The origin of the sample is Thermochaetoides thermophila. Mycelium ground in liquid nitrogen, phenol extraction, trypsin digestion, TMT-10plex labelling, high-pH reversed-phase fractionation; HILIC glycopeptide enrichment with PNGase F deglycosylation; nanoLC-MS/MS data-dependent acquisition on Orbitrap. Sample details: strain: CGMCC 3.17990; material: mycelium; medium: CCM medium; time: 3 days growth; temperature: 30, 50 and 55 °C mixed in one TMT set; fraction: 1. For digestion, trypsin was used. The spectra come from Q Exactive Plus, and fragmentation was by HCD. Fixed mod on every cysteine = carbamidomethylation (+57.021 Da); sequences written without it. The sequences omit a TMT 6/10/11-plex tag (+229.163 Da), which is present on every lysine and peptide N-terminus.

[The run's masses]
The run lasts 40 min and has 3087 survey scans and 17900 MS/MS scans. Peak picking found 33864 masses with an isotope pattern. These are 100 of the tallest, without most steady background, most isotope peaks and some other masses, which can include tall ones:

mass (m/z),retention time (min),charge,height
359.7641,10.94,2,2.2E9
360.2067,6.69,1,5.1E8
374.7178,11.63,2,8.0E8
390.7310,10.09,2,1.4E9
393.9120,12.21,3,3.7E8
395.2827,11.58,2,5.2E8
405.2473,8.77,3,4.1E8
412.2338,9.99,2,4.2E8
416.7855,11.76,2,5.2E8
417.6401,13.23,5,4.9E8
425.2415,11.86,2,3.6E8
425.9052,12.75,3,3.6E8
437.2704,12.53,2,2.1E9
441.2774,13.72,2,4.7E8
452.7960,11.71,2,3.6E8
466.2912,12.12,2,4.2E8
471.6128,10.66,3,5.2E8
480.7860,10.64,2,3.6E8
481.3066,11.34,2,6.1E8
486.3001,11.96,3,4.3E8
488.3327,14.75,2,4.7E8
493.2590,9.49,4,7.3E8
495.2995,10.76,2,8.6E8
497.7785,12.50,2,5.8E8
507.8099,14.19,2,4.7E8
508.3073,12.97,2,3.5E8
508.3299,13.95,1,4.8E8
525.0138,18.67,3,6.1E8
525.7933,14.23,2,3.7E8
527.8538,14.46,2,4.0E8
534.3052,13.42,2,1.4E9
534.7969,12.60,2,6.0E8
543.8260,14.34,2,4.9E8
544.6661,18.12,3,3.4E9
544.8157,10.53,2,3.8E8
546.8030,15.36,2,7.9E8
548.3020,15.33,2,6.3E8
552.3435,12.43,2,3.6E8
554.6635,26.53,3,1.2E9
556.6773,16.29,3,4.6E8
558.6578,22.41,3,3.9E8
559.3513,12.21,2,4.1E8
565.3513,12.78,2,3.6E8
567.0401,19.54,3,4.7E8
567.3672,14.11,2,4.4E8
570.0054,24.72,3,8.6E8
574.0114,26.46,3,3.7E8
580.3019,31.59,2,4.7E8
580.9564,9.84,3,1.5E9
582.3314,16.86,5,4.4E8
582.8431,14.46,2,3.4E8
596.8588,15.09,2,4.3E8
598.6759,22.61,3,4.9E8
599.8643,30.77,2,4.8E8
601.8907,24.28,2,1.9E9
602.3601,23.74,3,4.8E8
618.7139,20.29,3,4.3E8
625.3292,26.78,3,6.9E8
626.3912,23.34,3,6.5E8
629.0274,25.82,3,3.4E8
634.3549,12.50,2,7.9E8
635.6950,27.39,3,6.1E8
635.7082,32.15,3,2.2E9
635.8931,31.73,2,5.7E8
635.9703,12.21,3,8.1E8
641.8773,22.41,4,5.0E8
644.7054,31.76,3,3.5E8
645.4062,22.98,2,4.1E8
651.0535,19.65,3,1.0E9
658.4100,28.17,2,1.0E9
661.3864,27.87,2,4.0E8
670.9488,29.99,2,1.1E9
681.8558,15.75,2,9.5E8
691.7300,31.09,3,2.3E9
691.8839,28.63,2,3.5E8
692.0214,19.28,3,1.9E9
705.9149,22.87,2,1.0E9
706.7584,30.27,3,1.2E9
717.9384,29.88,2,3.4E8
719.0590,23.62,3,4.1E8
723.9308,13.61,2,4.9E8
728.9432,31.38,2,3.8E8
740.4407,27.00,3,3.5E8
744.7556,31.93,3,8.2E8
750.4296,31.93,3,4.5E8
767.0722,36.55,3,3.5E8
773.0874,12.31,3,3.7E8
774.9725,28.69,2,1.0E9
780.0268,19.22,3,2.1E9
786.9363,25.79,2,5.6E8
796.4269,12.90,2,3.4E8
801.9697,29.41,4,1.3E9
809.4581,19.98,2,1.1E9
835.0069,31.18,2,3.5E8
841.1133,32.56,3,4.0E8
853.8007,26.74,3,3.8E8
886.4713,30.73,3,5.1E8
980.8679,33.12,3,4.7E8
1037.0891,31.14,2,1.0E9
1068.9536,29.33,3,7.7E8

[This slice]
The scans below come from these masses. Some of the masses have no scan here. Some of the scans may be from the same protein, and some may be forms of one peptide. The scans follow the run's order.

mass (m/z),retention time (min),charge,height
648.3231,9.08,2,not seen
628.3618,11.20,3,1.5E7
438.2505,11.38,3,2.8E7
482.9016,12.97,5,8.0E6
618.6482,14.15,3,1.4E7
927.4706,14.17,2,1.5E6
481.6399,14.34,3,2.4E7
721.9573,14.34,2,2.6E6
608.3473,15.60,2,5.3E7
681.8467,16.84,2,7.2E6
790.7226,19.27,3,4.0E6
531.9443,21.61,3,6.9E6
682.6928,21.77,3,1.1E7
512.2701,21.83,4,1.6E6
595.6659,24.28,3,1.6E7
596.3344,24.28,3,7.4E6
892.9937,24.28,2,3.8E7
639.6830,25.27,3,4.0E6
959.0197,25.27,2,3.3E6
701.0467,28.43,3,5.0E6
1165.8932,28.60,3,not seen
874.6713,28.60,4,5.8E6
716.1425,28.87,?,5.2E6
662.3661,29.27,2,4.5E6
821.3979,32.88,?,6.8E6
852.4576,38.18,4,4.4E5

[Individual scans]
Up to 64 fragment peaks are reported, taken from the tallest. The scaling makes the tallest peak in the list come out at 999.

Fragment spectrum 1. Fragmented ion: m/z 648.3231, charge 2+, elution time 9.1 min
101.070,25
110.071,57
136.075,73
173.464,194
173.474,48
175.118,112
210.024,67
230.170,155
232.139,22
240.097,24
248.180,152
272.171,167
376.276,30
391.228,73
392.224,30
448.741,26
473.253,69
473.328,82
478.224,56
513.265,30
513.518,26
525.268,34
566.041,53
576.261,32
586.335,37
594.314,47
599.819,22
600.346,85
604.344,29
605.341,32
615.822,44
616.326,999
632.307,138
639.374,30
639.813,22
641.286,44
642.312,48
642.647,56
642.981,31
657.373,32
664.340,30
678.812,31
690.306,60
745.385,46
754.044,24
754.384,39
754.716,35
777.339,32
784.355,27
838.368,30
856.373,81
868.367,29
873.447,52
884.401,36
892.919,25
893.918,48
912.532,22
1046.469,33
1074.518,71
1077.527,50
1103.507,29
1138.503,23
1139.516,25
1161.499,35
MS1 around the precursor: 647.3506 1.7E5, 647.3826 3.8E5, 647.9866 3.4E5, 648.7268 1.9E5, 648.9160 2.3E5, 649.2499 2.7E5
Candidate: TGEDLQTM[+15.9949]R (0.90)
From: Succinate dehydrogenase assembly factor 2, mitochondrial (CTHT_0051880, G0SDI2, Chaetomium thermophilum)
Marked peaks: {"101.07": "imm(Q)", "175.12": "y1", "230.17": "whole tag", "600.35": "y5-CH4SO", "616.33": "parent-CH4SO 2+", "632.31": "b4", "639.81": "parent-NH3 2+", "664.34": "y5", "745.39": "b5", "873.45": "b6", "1103.51": "b8-H2O"}

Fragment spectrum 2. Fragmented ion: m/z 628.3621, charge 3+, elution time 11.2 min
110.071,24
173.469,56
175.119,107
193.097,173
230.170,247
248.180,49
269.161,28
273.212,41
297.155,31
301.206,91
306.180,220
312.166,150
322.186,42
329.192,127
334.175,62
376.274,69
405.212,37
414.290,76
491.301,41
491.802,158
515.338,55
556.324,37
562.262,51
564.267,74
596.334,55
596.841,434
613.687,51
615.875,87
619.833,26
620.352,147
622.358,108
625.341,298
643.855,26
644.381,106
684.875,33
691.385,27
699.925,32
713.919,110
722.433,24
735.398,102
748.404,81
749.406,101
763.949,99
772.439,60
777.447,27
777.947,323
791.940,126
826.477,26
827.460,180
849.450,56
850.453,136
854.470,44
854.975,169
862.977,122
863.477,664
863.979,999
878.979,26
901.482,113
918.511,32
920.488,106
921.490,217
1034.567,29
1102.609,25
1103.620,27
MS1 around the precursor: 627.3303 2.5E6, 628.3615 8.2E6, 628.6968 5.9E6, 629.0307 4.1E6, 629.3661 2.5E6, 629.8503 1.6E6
Candidate: ALTEQEKPAQPGR (0.99)
From: Amino-acid acetyltransferase, mitochondrial (CTHT_0032970, G0S5H4, Chaetomium thermophilum)
Marked peaks: {"175.12": "y1", "230.17": "whole tag", "273.21": "a1", "297.16": "int. PAQ", "301.21": "b1", "312.17": "y3-NH3", "329.19": "y3", "414.29": "b2", "491.80": "y7 2+", "515.34": "b3", "556.32": "y8 2+", "620.35": "y9 2+", "622.36": "parent-H2O 3+", "625.34": "y6", "644.38": "b4", "684.88": "y10 2+", "713.92": "b9 2+", "735.40": "y11 2+", "772.44": "b5", "777.95": "b10 2+", "791.94": "y12 2+", "826.48": "b11 2+", "901.48": "b6"}

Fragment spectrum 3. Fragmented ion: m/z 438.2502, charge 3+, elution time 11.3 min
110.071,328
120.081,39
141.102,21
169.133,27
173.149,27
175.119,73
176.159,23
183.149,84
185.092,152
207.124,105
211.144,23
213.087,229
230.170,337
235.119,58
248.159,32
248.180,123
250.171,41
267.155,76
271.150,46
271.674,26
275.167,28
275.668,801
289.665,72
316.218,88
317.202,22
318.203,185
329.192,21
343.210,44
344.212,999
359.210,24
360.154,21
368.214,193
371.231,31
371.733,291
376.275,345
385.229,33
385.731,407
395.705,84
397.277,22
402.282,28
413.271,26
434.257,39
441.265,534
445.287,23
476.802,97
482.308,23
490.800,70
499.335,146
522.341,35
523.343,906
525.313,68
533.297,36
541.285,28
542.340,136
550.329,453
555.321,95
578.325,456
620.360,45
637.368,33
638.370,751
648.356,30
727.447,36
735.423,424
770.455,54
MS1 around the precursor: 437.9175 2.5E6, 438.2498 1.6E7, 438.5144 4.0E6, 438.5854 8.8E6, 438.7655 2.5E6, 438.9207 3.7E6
Candidate: NPHPDFK (0.99)
From: Putative FMN binding protein (CTHT_0022230, G0S418, Chaetomium thermophilum)
Marked peaks: {"110.07": "imm(H)", "120.08": "imm(F)", "185.09": "int. PD-CO", "207.12": "int. PH-CO", "213.09": "int. PD", "230.17": "whole tag", "235.12": "int. PH", "289.67": "b3 2+", "316.22": "a1", "344.21": "b1", "359.21": "y4-H2O 2+", "360.15": "int. PDF", "368.21": "y4 2+", "376.28": "y1", "395.71": "b5 2+", "413.27": "a2", "441.27": "b2", "523.34": "y2", "550.33": "a3", "578.33": "b3", "620.36": "y3-H2O", "638.37": "y3", "735.42": "y4"}

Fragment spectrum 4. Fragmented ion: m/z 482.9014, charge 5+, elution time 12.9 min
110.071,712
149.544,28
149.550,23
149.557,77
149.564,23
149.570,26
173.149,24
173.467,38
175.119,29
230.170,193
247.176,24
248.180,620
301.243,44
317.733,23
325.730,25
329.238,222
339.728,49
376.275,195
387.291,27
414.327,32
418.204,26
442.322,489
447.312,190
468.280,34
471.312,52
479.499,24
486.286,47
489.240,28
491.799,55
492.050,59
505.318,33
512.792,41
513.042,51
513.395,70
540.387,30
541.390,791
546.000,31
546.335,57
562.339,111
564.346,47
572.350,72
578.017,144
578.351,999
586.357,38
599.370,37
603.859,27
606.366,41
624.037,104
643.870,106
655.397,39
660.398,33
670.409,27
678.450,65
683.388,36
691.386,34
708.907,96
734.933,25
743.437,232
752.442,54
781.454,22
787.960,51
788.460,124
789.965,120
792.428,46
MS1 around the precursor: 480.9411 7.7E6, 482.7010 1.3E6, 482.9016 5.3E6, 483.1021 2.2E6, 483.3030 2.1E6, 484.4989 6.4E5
Candidate: not identified

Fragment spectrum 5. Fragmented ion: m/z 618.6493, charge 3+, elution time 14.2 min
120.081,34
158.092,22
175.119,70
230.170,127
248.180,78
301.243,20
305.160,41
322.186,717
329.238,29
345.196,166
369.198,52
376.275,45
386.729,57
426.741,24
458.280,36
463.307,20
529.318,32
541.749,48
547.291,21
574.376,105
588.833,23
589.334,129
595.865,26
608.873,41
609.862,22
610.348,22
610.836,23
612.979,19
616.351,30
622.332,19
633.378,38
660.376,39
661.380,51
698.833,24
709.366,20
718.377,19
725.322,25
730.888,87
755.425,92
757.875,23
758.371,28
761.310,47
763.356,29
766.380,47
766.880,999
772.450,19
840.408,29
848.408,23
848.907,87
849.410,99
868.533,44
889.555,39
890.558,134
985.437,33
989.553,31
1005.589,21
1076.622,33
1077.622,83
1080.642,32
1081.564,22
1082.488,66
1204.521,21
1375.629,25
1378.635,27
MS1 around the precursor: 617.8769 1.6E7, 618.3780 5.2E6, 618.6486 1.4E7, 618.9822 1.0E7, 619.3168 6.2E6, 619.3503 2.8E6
Candidate: VEASRPPYNSSDFR (0.99)
From: Putative FMN binding protein (CTHT_0022230, G0S418, Chaetomium thermophilum)
Marked peaks: {"120.08": "imm(F)", "158.09": "y1-NH3", "175.12": "y1", "230.17": "whole tag", "301.24": "a1", "305.16": "y2-NH3", "322.19": "y2", "329.24": "b1", "386.73": "b5 2+", "426.74": "b6-NH3 2+", "458.28": "b2", "529.32": "b3", "541.75": "y9 2+", "612.98": "parent-NH3 3+", "616.35": "b4", "622.33": "b9 2+", "698.83": "y12 2+", "709.37": "b11 2+", "725.32": "y6", "755.43": "b5-NH3", "757.88": "b12-H2O 2+", "758.37": "b12-NH3 2+", "763.36": "y13 2+", "766.88": "b12 2+", "772.45": "b5", "840.41": "b13 2+", "985.44": "y8", "1082.49": "y9"}

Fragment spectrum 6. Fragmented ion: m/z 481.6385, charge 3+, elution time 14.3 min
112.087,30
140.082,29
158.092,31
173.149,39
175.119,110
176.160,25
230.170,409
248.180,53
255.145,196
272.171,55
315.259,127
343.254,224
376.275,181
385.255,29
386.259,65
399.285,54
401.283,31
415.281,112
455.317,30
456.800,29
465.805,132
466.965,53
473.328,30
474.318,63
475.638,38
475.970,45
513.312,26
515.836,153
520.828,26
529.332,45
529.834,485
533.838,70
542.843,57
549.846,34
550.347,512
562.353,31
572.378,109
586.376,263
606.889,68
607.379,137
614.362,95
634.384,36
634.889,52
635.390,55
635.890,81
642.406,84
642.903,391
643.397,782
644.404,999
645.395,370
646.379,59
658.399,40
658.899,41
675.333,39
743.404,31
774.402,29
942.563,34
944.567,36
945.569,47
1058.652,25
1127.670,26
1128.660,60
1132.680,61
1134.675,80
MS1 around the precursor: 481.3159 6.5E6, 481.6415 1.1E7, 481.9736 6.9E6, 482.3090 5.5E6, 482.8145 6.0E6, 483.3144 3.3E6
Candidate: LKETQLPR (0.99)
From: DNA-directed RNA polymerases I, II, and III subunit RPABC1 (CTHT_0030140, G0S3P6, Chaetomium thermophilum)
Marked peaks: {"112.09": "imm(R-NH3)", "158.09": "y1-NH3", "175.12": "y1", "230.17": "whole tag", "255.15": "y2-NH3", "272.17": "y2", "315.26": "a1", "343.25": "b1", "385.26": "y3", "415.28": "b3 2+", "456.80": "b4-H2O 2+", "465.81": "b4 2+", "475.64": "parent-H2O 3+", "475.97": "parent-NH3 3+", "513.31": "y4", "520.83": "b5-H2O 2+", "529.83": "b5 2+", "586.38": "b6 2+", "614.36": "y5", "743.40": "y6", "1058.65": "b5"}

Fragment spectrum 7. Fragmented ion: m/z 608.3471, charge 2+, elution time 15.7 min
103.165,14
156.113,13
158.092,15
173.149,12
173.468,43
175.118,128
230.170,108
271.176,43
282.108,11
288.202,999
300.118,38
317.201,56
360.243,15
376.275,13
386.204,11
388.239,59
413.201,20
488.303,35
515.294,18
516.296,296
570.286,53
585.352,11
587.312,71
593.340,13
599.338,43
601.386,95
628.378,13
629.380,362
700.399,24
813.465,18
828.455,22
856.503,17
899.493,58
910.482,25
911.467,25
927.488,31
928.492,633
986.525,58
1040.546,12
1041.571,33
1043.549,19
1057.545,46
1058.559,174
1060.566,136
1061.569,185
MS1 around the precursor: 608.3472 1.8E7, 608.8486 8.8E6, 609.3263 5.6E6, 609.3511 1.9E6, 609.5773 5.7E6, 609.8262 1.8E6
Candidate: SAQIPSDLR (0.99)
From: Protein transport protein SEC24 (CTHT_0048450, G0SB06, Chaetomium thermophilum)
Marked peaks: {"158.09": "y1-NH3", "175.12": "y1", "230.17": "whole tag", "271.18": "y2-NH3", "282.11": "int. PSD-H2O", "288.20": "y2", "300.12": "int. PSD", "317.20": "b1", "360.24": "a2", "386.20": "y3-NH3", "388.24": "b2", "413.20": "int. IPSD", "488.30": "a3", "516.30": "b3", "570.29": "y5-NH3", "587.31": "y5", "599.34": "parent-H2O 2+", "601.39": "a4", "629.38": "b4", "700.40": "y6", "813.47": "b6", "828.46": "y7", "899.49": "y8", "910.48": "b7-H2O", "911.47": "b7-NH3", "928.49": "b7", "1041.57": "b8"}

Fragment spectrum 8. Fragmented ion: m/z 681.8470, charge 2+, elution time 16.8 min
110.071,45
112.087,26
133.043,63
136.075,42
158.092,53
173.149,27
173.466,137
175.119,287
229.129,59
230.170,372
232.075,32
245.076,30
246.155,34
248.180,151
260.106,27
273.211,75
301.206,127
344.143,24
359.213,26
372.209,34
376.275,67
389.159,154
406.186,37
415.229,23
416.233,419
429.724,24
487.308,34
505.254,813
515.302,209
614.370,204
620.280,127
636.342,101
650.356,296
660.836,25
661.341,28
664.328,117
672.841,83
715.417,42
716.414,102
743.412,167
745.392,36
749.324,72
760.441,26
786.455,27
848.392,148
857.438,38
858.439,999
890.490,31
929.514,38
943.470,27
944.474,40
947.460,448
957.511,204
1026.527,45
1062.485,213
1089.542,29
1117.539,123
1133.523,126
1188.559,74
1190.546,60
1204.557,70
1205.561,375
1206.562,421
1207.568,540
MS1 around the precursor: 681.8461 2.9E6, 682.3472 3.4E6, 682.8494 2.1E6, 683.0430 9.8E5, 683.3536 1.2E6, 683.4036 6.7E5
Candidate: ADVVEDVCAR (0.99)
From: Uncharacterized protein (CTHT_0018580, G0S2V1, Chaetomium thermophilum)
Marked peaks: {"112.09": "imm(R-NH3)", "133.04": "imm(C(cam))", "158.09": "y1-NH3", "175.12": "y1", "229.13": "y2-NH3", "230.17": "whole tag", "232.08": "int. CA", "245.08": "int. ED", "246.16": "y2", "260.11": "int. VC", "273.21": "a1", "301.21": "b1", "344.14": "int. VED", "389.16": "y3-NH3", "406.19": "y3", "416.23": "b2", "487.31": "a3", "505.25": "y4", "515.30": "b3", "614.37": "b4", "620.28": "y5", "672.84": "parent-H2O 2+", "715.42": "a5", "743.41": "b5", "749.32": "y6", "848.39": "y7", "858.44": "b6", "929.51": "a7", "947.46": "y8", "957.51": "b7", "1062.49": "y9", "1089.54": "a8", "1117.54": "b8"}

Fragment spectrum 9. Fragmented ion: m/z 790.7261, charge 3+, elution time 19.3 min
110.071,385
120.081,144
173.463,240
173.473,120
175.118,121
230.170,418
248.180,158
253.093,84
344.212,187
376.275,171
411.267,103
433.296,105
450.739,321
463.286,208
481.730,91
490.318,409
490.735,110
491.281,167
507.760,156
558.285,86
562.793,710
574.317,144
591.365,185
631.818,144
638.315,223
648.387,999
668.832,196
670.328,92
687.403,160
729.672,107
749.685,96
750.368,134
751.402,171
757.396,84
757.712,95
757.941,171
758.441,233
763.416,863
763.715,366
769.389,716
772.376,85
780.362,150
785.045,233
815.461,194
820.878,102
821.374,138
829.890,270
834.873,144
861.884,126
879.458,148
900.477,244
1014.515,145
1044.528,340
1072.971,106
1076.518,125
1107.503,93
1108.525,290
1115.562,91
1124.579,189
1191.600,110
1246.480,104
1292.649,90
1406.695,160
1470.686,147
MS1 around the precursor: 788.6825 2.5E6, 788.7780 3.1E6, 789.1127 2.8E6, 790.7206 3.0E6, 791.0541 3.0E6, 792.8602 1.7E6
Candidate: NFM[+15.9949]IQGGDFTNHDGTGGK (0.90)
From: Peptidyl-prolyl cis-trans isomerase (CTHT_0027920, G0S7F1, Chaetomium thermophilum)
Marked peaks: {"110.07": "imm(H)", "120.08": "imm(F)", "230.17": "whole tag", "253.09": "int. HD", "344.21": "b1", "376.28": "y1", "433.30": "y2", "450.74": "y7 2+", "463.29": "a2", "490.32": "y3", "491.28": "b2", "507.76": "y8 2+", "558.29": "y9 2+", "574.32": "b3-CH4SO", "591.37": "y4", "631.82": "y10 2+", "638.32": "b3", "648.39": "y5", "687.40": "b4-CH4SO", "751.40": "b4", "763.42": "y6", "769.39": "parent-CH4SO 3+", "785.05": "parent-NH3 3+", "815.46": "b5-CH4SO", "861.88": "b13 2+", "879.46": "b5", "900.48": "y7", "1014.52": "y8", "1044.53": "b8-CH4SO", "1108.53": "b8", "1115.56": "y9", "1191.60": "b9-CH4SO", "1292.65": "b10-CH4SO", "1406.70": "b11-CH4SO", "1470.69": "b11"}

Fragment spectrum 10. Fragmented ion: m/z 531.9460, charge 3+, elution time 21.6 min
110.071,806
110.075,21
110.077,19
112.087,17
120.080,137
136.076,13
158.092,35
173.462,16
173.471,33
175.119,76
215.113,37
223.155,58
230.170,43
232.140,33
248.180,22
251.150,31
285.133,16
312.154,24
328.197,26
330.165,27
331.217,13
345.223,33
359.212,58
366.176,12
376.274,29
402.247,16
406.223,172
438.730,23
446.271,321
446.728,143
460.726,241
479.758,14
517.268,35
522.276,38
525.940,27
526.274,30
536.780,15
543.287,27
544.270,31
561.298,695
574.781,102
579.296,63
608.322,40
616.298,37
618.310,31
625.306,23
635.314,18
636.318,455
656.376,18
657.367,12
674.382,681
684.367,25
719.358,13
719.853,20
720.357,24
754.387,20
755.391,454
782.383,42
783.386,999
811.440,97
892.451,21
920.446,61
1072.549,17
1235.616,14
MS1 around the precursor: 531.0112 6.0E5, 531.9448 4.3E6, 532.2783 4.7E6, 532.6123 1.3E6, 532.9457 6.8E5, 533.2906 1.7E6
Candidate: EYGGFHIDTLGR (0.99)
From: Uncharacterized protein (CTHT_0018580, G0S2V1, Chaetomium thermophilum)
Marked peaks: {"110.07": "imm(H)", "112.09": "imm(R-NH3)", "120.08": "imm(F)", "136.08": "imm(Y)", "158.09": "y1-NH3", "175.12": "y1", "215.11": "y2-NH3", "223.16": "int. HI-CO", "230.17": "whole tag", "232.14": "y2", "251.15": "int. HI", "285.13": "int. FH", "312.15": "int. IDT-H2O", "328.20": "y3-NH3", "330.17": "int. IDT", "331.22": "a1", "345.22": "y3", "359.21": "b1", "366.18": "int. HID", "406.22": "y7 2+", "446.27": "y4", "460.73": "b6 2+", "479.76": "y8 2+", "517.27": "b7 2+", "522.28": "b2", "525.94": "parent-H2O 3+", "526.27": "parent-NH3 3+", "536.78": "y10 2+", "543.29": "y5-H2O", "544.27": "y5-NH3", "561.30": "y5", "574.78": "b8 2+", "579.30": "b3", "608.32": "a4", "616.30": "b9-H2O 2+", "618.31": "y11 2+", "625.31": "b9 2+", "636.32": "b4", "656.38": "y6-H2O", "674.38": "y6", "755.39": "a5", "783.39": "b5", "811.44": "y7", "892.45": "a6", "920.45": "b6", "1072.55": "y10", "1235.62": "y11"}

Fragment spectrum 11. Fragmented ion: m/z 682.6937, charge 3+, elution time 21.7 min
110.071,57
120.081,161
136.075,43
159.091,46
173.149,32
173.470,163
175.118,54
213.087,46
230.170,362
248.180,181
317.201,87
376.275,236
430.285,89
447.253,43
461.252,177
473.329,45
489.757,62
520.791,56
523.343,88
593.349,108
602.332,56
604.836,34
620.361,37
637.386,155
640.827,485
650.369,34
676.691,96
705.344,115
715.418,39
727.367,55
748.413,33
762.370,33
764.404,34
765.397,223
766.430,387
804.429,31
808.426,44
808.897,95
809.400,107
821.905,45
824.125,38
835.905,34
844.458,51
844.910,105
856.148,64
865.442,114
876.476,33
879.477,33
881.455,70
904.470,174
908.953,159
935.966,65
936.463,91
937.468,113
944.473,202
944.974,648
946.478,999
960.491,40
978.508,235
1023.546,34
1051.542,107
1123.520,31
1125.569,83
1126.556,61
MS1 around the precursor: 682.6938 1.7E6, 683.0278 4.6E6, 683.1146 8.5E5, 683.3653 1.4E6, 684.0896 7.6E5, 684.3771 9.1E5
Candidate: SIYGDRFPDENFK (0.99)
From: Peptidyl-prolyl cis-trans isomerase (CTHT_0027920, G0S7F1, Chaetomium thermophilum)
Marked peaks: {"120.08": "imm(F)", "136.08": "imm(Y)", "213.09": "int. PD", "230.17": "whole tag", "317.20": "b1", "376.28": "y1", "430.29": "b2", "461.25": "b6 2+", "489.76": "y6 2+", "523.34": "y2", "593.35": "b3", "620.36": "y3-NH3", "637.39": "y3", "640.83": "b9 2+", "650.37": "b4", "676.69": "parent-H2O 3+", "705.34": "b10 2+", "727.37": "y10 2+", "748.41": "y4-H2O", "762.37": "b11 2+", "765.40": "b5", "766.43": "y4", "808.90": "y11 2+", "809.40": "y11 2+ isotope", "835.91": "b12 2+", "865.44": "y12 2+", "881.46": "y5", "904.47": "b6-NH3", "960.49": "y6-H2O", "978.51": "y6", "1051.54": "b7-NH3", "1125.57": "y7"}

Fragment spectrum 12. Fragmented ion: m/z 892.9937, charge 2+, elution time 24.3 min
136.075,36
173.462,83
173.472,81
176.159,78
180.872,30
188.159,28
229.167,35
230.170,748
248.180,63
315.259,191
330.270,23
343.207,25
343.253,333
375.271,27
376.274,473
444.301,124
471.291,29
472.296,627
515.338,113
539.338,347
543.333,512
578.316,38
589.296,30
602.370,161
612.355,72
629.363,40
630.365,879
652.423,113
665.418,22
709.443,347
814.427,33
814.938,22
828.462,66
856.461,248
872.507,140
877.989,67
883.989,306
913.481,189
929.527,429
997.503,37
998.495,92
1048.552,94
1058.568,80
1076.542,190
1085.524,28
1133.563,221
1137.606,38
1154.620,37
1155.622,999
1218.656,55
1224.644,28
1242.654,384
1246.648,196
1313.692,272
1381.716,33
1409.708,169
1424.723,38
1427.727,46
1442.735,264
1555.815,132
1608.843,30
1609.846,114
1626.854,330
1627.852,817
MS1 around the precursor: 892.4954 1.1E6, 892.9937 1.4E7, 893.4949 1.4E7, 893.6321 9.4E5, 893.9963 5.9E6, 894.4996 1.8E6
Candidate: LEASPEGYGLYK (0.99)
From: N-acetyltransferase-like protein (CTHT_0055410, G0SC02, Chaetomium thermophilum)
Marked peaks: {"136.08": "imm(Y)", "230.17": "whole tag", "315.26": "a1", "343.25": "b1", "376.27": "y1", "444.30": "a2", "472.30": "b2", "515.34": "a3", "539.34": "y2", "543.33": "b3", "578.32": "y8 2+", "602.37": "a4", "612.36": "b4-H2O", "630.37": "b4", "652.42": "y3", "709.44": "y4", "828.46": "a6", "856.46": "b6", "872.51": "y5", "883.99": "parent-H2O 2+", "913.48": "b7", "929.53": "y6", "1048.55": "a8", "1058.57": "y7", "1076.54": "b8", "1133.56": "b9", "1137.61": "y8-H2O", "1155.62": "y8", "1218.66": "a10", "1224.64": "y9-H2O", "1242.65": "y9", "1246.65": "b10", "1313.69": "y10", "1381.72": "a11", "1409.71": "b11", "1424.72": "y11-H2O", "1442.74": "y11"}

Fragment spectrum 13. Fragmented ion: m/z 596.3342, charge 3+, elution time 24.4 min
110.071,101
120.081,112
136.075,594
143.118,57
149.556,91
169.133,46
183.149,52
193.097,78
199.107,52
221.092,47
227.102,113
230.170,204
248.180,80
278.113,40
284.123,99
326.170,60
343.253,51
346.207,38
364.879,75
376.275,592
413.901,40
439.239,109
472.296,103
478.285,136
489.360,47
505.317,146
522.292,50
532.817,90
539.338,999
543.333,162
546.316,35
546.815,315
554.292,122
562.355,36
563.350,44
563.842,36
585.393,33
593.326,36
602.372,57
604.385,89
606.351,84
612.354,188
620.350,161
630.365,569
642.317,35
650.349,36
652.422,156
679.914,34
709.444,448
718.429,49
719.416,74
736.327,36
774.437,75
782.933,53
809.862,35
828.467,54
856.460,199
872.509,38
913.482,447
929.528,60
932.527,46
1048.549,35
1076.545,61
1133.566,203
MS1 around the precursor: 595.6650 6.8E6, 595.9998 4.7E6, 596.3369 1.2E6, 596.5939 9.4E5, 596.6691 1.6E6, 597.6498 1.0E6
Candidate: LEASPEGYGLYK with an M+2 precursor (0.99)
From: N-acetyltransferase-like protein (CTHT_0055410, G0SC02, Chaetomium thermophilum)
Marked peaks: {"136.08": "imm(Y)", "193.10": "int. GY-CO", "199.11": "int. PE-CO", "221.09": "int. GY", "227.10": "int. PE", "230.17": "whole tag", "278.11": "int. GYG", "284.12": "int. PEG", "343.25": "b1", "376.28": "y1", "472.30": "b2", "539.34": "y2", "543.33": "b3", "602.37": "a4", "612.35": "b4-H2O", "630.37": "b4", "652.42": "y3", "709.44": "y4", "828.47": "a6", "856.46": "b6", "872.51": "y5", "913.48": "b7", "929.53": "y6", "1048.55": "a8", "1076.55": "b8", "1133.57": "b9"}

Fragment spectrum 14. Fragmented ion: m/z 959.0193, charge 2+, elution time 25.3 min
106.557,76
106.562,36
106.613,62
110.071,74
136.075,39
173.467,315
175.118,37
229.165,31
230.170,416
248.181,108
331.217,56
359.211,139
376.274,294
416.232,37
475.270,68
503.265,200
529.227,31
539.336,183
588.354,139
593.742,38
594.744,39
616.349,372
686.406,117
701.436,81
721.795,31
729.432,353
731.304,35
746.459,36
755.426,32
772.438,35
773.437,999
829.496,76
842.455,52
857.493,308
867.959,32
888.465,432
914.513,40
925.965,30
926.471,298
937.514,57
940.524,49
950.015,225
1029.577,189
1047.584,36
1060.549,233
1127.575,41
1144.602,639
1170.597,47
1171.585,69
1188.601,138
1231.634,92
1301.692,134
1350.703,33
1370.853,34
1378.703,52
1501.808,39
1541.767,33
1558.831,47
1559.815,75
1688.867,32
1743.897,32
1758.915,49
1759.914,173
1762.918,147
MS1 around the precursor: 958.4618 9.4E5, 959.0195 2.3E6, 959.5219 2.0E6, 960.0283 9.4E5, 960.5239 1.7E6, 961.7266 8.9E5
Candidate: EGSLLQTAN[+0.9840]SFYK (0.99)
From: Protein transport protein SEC24 (CTHT_0048450, G0SB06, Chaetomium thermophilum)
Marked peaks: {"136.08": "imm(Y)", "230.17": "whole tag", "331.22": "a1", "359.21": "b1", "376.27": "y1", "416.23": "b2", "475.27": "a3", "503.27": "b3", "539.34": "y2", "588.35": "a4", "616.35": "b4", "686.41": "y3", "701.44": "a5", "729.43": "b5", "755.43": "y4-H2O", "773.44": "y4", "829.50": "a6", "857.49": "b6", "888.47": "y5", "940.52": "b7-H2O", "950.02": "parent-H2O 2+", "1029.58": "b8", "1060.55": "y7", "1127.58": "b9-NH3", "1144.60": "b9", "1170.60": "y8-H2O", "1171.59": "y8-NH3", "1188.60": "y8", "1231.63": "b10", "1301.69": "y9", "1350.70": "a11", "1378.70": "b11", "1501.81": "y11", "1541.77": "b12", "1558.83": "y12"}

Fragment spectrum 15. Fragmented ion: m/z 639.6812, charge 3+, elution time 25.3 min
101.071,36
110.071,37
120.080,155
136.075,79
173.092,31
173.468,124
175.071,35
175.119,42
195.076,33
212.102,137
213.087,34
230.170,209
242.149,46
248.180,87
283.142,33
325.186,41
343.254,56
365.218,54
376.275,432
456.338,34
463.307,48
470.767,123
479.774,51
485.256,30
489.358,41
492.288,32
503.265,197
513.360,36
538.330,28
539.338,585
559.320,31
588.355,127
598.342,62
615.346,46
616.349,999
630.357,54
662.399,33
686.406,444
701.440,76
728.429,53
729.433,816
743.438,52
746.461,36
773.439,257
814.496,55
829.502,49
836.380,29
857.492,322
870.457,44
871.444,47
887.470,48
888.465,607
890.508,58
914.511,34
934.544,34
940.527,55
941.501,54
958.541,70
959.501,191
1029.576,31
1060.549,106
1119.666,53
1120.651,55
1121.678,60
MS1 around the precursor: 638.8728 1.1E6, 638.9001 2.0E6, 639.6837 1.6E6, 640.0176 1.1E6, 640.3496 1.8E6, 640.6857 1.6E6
The same neutral mass as scan 14, at another charge and at about the same time. Recurring here: that scan's b6, b8, y1, y2, y3, y4, y5 and y7.
Candidate: EGSLLQTAN[+0.9840]SFYK (0.99)
From: Protein transport protein SEC24 (CTHT_0048450, G0SB06, Chaetomium thermophilum)
Marked peaks: {"101.07": "imm(Q)", "120.08": "imm(F)", "136.08": "imm(Y)", "173.09": "int. TA", "230.17": "whole tag", "242.15": "int. LQ", "376.28": "y1", "485.26": "b3-H2O", "503.27": "b3", "539.34": "y2", "588.36": "a4", "598.34": "b4-H2O", "616.35": "b4", "686.41": "y3", "701.44": "a5", "729.43": "b5", "773.44": "y4", "829.50": "a6", "857.49": "b6", "870.46": "y5-H2O", "871.44": "y5-NH3", "888.47": "y5", "940.53": "b7-H2O", "958.54": "b7", "959.50": "y6", "1029.58": "b8", "1060.55": "y7"}

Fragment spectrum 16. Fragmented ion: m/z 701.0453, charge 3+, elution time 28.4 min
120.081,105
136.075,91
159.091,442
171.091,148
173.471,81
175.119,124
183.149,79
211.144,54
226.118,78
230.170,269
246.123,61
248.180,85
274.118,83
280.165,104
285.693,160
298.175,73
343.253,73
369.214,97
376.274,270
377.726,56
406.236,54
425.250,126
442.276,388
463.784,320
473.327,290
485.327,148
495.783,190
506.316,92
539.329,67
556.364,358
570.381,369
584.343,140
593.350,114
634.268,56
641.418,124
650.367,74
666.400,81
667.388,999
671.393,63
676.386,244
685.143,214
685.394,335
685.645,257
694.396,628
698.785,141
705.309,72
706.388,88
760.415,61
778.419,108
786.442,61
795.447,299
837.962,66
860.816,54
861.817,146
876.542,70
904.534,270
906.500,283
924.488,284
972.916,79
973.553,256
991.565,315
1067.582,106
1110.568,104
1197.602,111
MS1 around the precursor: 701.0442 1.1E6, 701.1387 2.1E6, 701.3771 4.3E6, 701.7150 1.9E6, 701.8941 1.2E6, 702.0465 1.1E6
Candidate: LYSTPLSWEQPQPGIR (0.99)
From: BHLH domain-containing protein (CTHT_0040640, G0SA14, Chaetomium thermophilum)
Marked peaks: {"136.08": "imm(Y)", "159.09": "imm(W)", "175.12": "y1", "183.15": "int. PL-CO", "211.14": "int. PL", "226.12": "int. QP", "230.17": "whole tag", "246.12": "int. SW-CO", "274.12": "int. SW", "280.17": "int. PLS-H2O", "298.18": "int. PLS", "343.25": "b1", "425.25": "y4-NH3", "442.28": "y4", "506.32": "b2", "593.35": "b3", "650.37": "y6-NH3", "666.40": "a4", "667.39": "y6", "676.39": "b4-H2O", "694.40": "b4", "778.42": "y7-NH3", "795.45": "y7", "876.54": "a6", "904.53": "b6", "924.49": "y8", "973.55": "b7-H2O", "991.57": "b7", "1110.57": "y9", "1197.60": "y10"}

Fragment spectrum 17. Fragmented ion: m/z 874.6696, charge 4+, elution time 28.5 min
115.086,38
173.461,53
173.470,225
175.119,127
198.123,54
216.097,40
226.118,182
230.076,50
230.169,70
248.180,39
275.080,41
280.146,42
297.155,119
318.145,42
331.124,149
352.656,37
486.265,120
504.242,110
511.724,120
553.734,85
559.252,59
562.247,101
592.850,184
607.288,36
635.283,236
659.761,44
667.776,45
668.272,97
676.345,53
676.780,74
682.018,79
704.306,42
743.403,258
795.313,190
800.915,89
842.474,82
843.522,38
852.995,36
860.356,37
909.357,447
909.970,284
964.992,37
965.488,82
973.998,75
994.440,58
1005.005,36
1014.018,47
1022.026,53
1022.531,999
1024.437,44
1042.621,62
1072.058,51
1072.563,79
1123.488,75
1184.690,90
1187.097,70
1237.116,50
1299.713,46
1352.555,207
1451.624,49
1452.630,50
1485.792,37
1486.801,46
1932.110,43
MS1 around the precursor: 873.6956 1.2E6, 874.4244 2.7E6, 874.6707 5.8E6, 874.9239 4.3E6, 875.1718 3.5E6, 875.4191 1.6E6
Candidate: CNMCNLTNDVPQAFDWDAAAQKPVDR with an M+1 precursor (0.99)
From: Protein transport protein SEC24 (CTHT_0048450, G0SB06, Chaetomium thermophilum)
Marked peaks: {"175.12": "y1", "198.12": "int. PQ-CO", "216.10": "int. TN", "226.12": "int. PQ", "230.08": "int. ND", "230.17": "whole tag", "275.08": "int. CN", "297.16": "int. PQA", "331.12": "int. TND", "486.27": "y4", "504.24": "b2", "559.25": "int. PQAFD", "592.85": "y9 2+", "607.29": "a3", "635.28": "b3", "682.02": "y16 3+", "743.40": "y11 2+", "795.31": "b4", "800.92": "y12 2+", "843.52": "y5", "909.36": "b5", "909.97": "y14 2+", "964.99": "y15-H2O 2+", "965.49": "y15-NH3 2+", "974.00": "y15 2+", "1014.02": "y16-NH3 2+", "1022.53": "y16 2+", "1042.62": "y7", "1072.06": "y17 2+", "1072.56": "y17 2+ isotope", "1123.49": "b7", "1184.69": "y9", "1237.12": "y20 2+", "1299.71": "y10", "1352.56": "b9", "1451.62": "b10", "1452.63": "b10 isotope", "1485.79": "y11", "1486.80": "y11 isotope"}

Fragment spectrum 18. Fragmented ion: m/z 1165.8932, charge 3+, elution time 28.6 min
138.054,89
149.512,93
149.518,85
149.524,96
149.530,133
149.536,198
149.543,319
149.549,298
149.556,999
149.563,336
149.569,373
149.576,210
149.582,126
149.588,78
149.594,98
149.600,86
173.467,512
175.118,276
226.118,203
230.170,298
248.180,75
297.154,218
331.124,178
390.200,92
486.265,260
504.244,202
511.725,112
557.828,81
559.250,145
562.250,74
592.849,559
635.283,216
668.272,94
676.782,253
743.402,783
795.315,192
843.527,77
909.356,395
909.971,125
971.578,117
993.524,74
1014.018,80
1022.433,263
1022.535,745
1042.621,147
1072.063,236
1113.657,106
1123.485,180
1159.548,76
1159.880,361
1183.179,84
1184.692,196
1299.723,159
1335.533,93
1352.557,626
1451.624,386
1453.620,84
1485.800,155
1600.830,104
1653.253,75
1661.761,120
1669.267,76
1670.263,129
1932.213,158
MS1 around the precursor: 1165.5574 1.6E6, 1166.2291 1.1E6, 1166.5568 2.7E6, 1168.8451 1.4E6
Candidate: CNMCNLTNDVPQAFDWDAAAQKPVDR with an M+1 precursor (0.99)
From: Protein transport protein SEC24 (CTHT_0048450, G0SB06, Chaetomium thermophilum)
Marked peaks: {"175.12": "y1", "226.12": "int. PQ", "230.17": "whole tag", "297.15": "int. PQA", "331.12": "int. TND", "390.20": "b1", "486.27": "y4", "504.24": "b2", "559.25": "int. PQAFD", "592.85": "y9 2+", "635.28": "b3", "743.40": "y11 2+", "795.32": "b4", "843.53": "y5", "909.36": "b5", "909.97": "y14 2+", "971.58": "y6", "1014.02": "y16-NH3 2+", "1022.43": "b6", "1022.54": "y16 2+", "1042.62": "y7", "1072.06": "y17 2+", "1113.66": "y8", "1123.49": "b7", "1159.55": "parent-H2O 3+", "1159.88": "parent-NH3 3+", "1184.69": "y9", "1299.72": "y10", "1335.53": "b9-NH3", "1352.56": "b9", "1451.62": "b10", "1485.80": "y11", "1600.83": "y12"}

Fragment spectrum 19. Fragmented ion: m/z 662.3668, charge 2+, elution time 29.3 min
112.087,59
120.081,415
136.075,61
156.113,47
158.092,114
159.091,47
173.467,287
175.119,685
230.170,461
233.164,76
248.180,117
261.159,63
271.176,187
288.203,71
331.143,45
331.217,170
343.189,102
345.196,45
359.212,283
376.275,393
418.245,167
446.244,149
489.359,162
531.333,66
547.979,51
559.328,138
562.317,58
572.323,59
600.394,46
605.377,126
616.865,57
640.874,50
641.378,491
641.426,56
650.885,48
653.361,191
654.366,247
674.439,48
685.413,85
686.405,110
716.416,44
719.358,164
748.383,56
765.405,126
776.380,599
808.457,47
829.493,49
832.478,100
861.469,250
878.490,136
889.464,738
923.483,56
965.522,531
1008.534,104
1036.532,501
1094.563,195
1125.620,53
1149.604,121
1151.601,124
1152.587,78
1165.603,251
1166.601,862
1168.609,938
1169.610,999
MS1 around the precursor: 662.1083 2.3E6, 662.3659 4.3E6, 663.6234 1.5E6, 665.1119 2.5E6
Candidate: ESLCGLFLR (0.99)
From: Conserved oligomeric Golgi complex subunit 4 (CTHT_0056620, G0SCB4, Chaetomium thermophilum)
Marked peaks: {"112.09": "imm(R-NH3)", "120.08": "imm(F)", "158.09": "y1-NH3", "175.12": "y1", "230.17": "whole tag", "233.16": "int. LF-CO", "261.16": "int. LF", "271.18": "y2-NH3", "288.20": "y2", "331.14": "int. LCG", "331.22": "a1", "359.21": "b1", "418.25": "a2", "446.24": "b2", "531.33": "a3", "559.33": "b3", "605.38": "y5", "653.36": "parent-H2O 2+", "719.36": "b4", "748.38": "y6-NH3", "765.41": "y6", "776.38": "b5", "861.47": "y7-NH3", "878.49": "y7", "889.46": "b6", "965.52": "y8", "1008.53": "a7", "1036.53": "b7"}

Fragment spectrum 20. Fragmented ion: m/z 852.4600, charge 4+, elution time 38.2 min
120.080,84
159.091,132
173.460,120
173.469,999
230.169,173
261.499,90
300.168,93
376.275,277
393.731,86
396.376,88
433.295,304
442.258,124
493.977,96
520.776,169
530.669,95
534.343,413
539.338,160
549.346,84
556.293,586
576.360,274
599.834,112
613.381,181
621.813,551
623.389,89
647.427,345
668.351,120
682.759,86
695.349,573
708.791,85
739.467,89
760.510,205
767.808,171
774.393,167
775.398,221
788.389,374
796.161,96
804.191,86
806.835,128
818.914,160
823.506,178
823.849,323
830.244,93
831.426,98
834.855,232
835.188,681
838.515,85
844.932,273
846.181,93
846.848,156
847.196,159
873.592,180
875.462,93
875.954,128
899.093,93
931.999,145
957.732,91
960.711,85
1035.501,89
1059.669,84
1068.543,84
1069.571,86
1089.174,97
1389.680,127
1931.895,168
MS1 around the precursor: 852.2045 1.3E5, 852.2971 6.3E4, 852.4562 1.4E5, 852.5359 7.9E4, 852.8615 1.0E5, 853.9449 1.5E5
Candidate: unknown

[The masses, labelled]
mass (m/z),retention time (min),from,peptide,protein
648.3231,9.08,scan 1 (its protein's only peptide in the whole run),TGEDLQTM[+15.9949]R,"Succinate dehydrogenase assembly factor 2, mitochondrial (G0SDI2) (rests on one peptide)"
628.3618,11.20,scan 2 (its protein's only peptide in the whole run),ALTEQEKPAQPGR,"Amino-acid acetyltransferase, mitochondrial (G0S5H4) (rests on one peptide)"
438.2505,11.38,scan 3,NPHPDFK,Putative FMN binding protein (G0S418)
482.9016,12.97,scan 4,unlabelled,-
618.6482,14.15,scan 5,VEASRPPYNSSDFR,Putative FMN binding protein (G0S418)
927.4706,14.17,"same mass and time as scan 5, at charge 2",VEASRPPYNSSDFR,Putative FMN binding protein (G0S418)
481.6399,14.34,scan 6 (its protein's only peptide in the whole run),LKETQLPR,"DNA-directed RNA polymerases I, II, and III subunit RPABC1 (G0S3P6) (rests on one peptide)"
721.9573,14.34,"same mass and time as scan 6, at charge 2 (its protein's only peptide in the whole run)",LKETQLPR,"DNA-directed RNA polymerases I, II, and III subunit RPABC1 (G0S3P6) (rests on one peptide)"
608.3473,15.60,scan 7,SAQIPSDLR,Protein transport protein SEC24 (G0SB06)
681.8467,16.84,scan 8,ADVVEDVCAR,Uncharacterized protein (G0S2V1)
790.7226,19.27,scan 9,NFM[+15.9949]IQGGDFTNHDGTGGK,Peptidyl-prolyl cis-trans isomerase (G0S7F1)
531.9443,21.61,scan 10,EYGGFHIDTLGR,Uncharacterized protein (G0S2V1)
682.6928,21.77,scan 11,SIYGDRFPDENFK,Peptidyl-prolyl cis-trans isomerase (G0S7F1)
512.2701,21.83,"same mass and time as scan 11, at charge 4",SIYGDRFPDENFK,Peptidyl-prolyl cis-trans isomerase (G0S7F1)
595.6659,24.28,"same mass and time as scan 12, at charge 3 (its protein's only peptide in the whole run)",LEASPEGYGLYK,N-acetyltransferase-like protein (G0SC02) (rests on one peptide)
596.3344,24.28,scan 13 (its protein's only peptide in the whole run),LEASPEGYGLYK with an M+2 precursor,N-acetyltransferase-like protein (G0SC02) (rests on one peptide)
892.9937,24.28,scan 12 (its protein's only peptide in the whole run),LEASPEGYGLYK,N-acetyltransferase-like protein (G0SC02) (rests on one peptide)
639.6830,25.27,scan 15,EGSLLQTAN[+0.9840]SFYK,Protein transport protein SEC24 (G0SB06)
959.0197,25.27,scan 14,EGSLLQTAN[+0.9840]SFYK,Protein transport protein SEC24 (G0SB06)
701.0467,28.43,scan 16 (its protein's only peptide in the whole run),LYSTPLSWEQPQPGIR,BHLH domain-containing protein (G0SA14) (rests on one peptide)
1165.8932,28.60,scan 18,CNMCNLTNDVPQAFDWDAAAQKPVDR with an M+1 precursor,Protein transport protein SEC24 (G0SB06)
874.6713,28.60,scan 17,CNMCNLTNDVPQAFDWDAAAQKPVDR with an M+1 precursor,Protein transport protein SEC24 (G0SB06)
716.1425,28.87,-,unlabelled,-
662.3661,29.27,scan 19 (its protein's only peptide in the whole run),ESLCGLFLR,Conserved oligomeric Golgi complex subunit 4 (G0SCB4) (rests on one peptide)
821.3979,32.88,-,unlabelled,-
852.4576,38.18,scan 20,unlabelled,-

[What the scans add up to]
- Scans 3 and 5: 2 peptides of Putative FMN binding protein (CTHT_0022230, G0S418, Chaetomium thermophilum). These scans cover residues 16-22 and 24-37 of its 317 residues.
- Scans 7, 14, 15, 17 and 18: 3 peptides of Protein transport protein SEC24 (CTHT_0048450, G0SB06, Chaetomium thermophilum). These scans cover residues 285-310, 500-512 and 755-763 of its 942 residues.
- Scans 8 and 10: 2 peptides of Uncharacterized protein (CTHT_0018580, G0S2V1, Chaetomium thermophilum). These scans cover residues 6-17 and 171-180 of its 360 residues.
- Scans 9 and 11: 2 peptides of Peptidyl-prolyl cis-trans isomerase (CTHT_0027920, G0S7F1, Chaetomium thermophilum). These scans cover residues 90-120 of its 207 residues.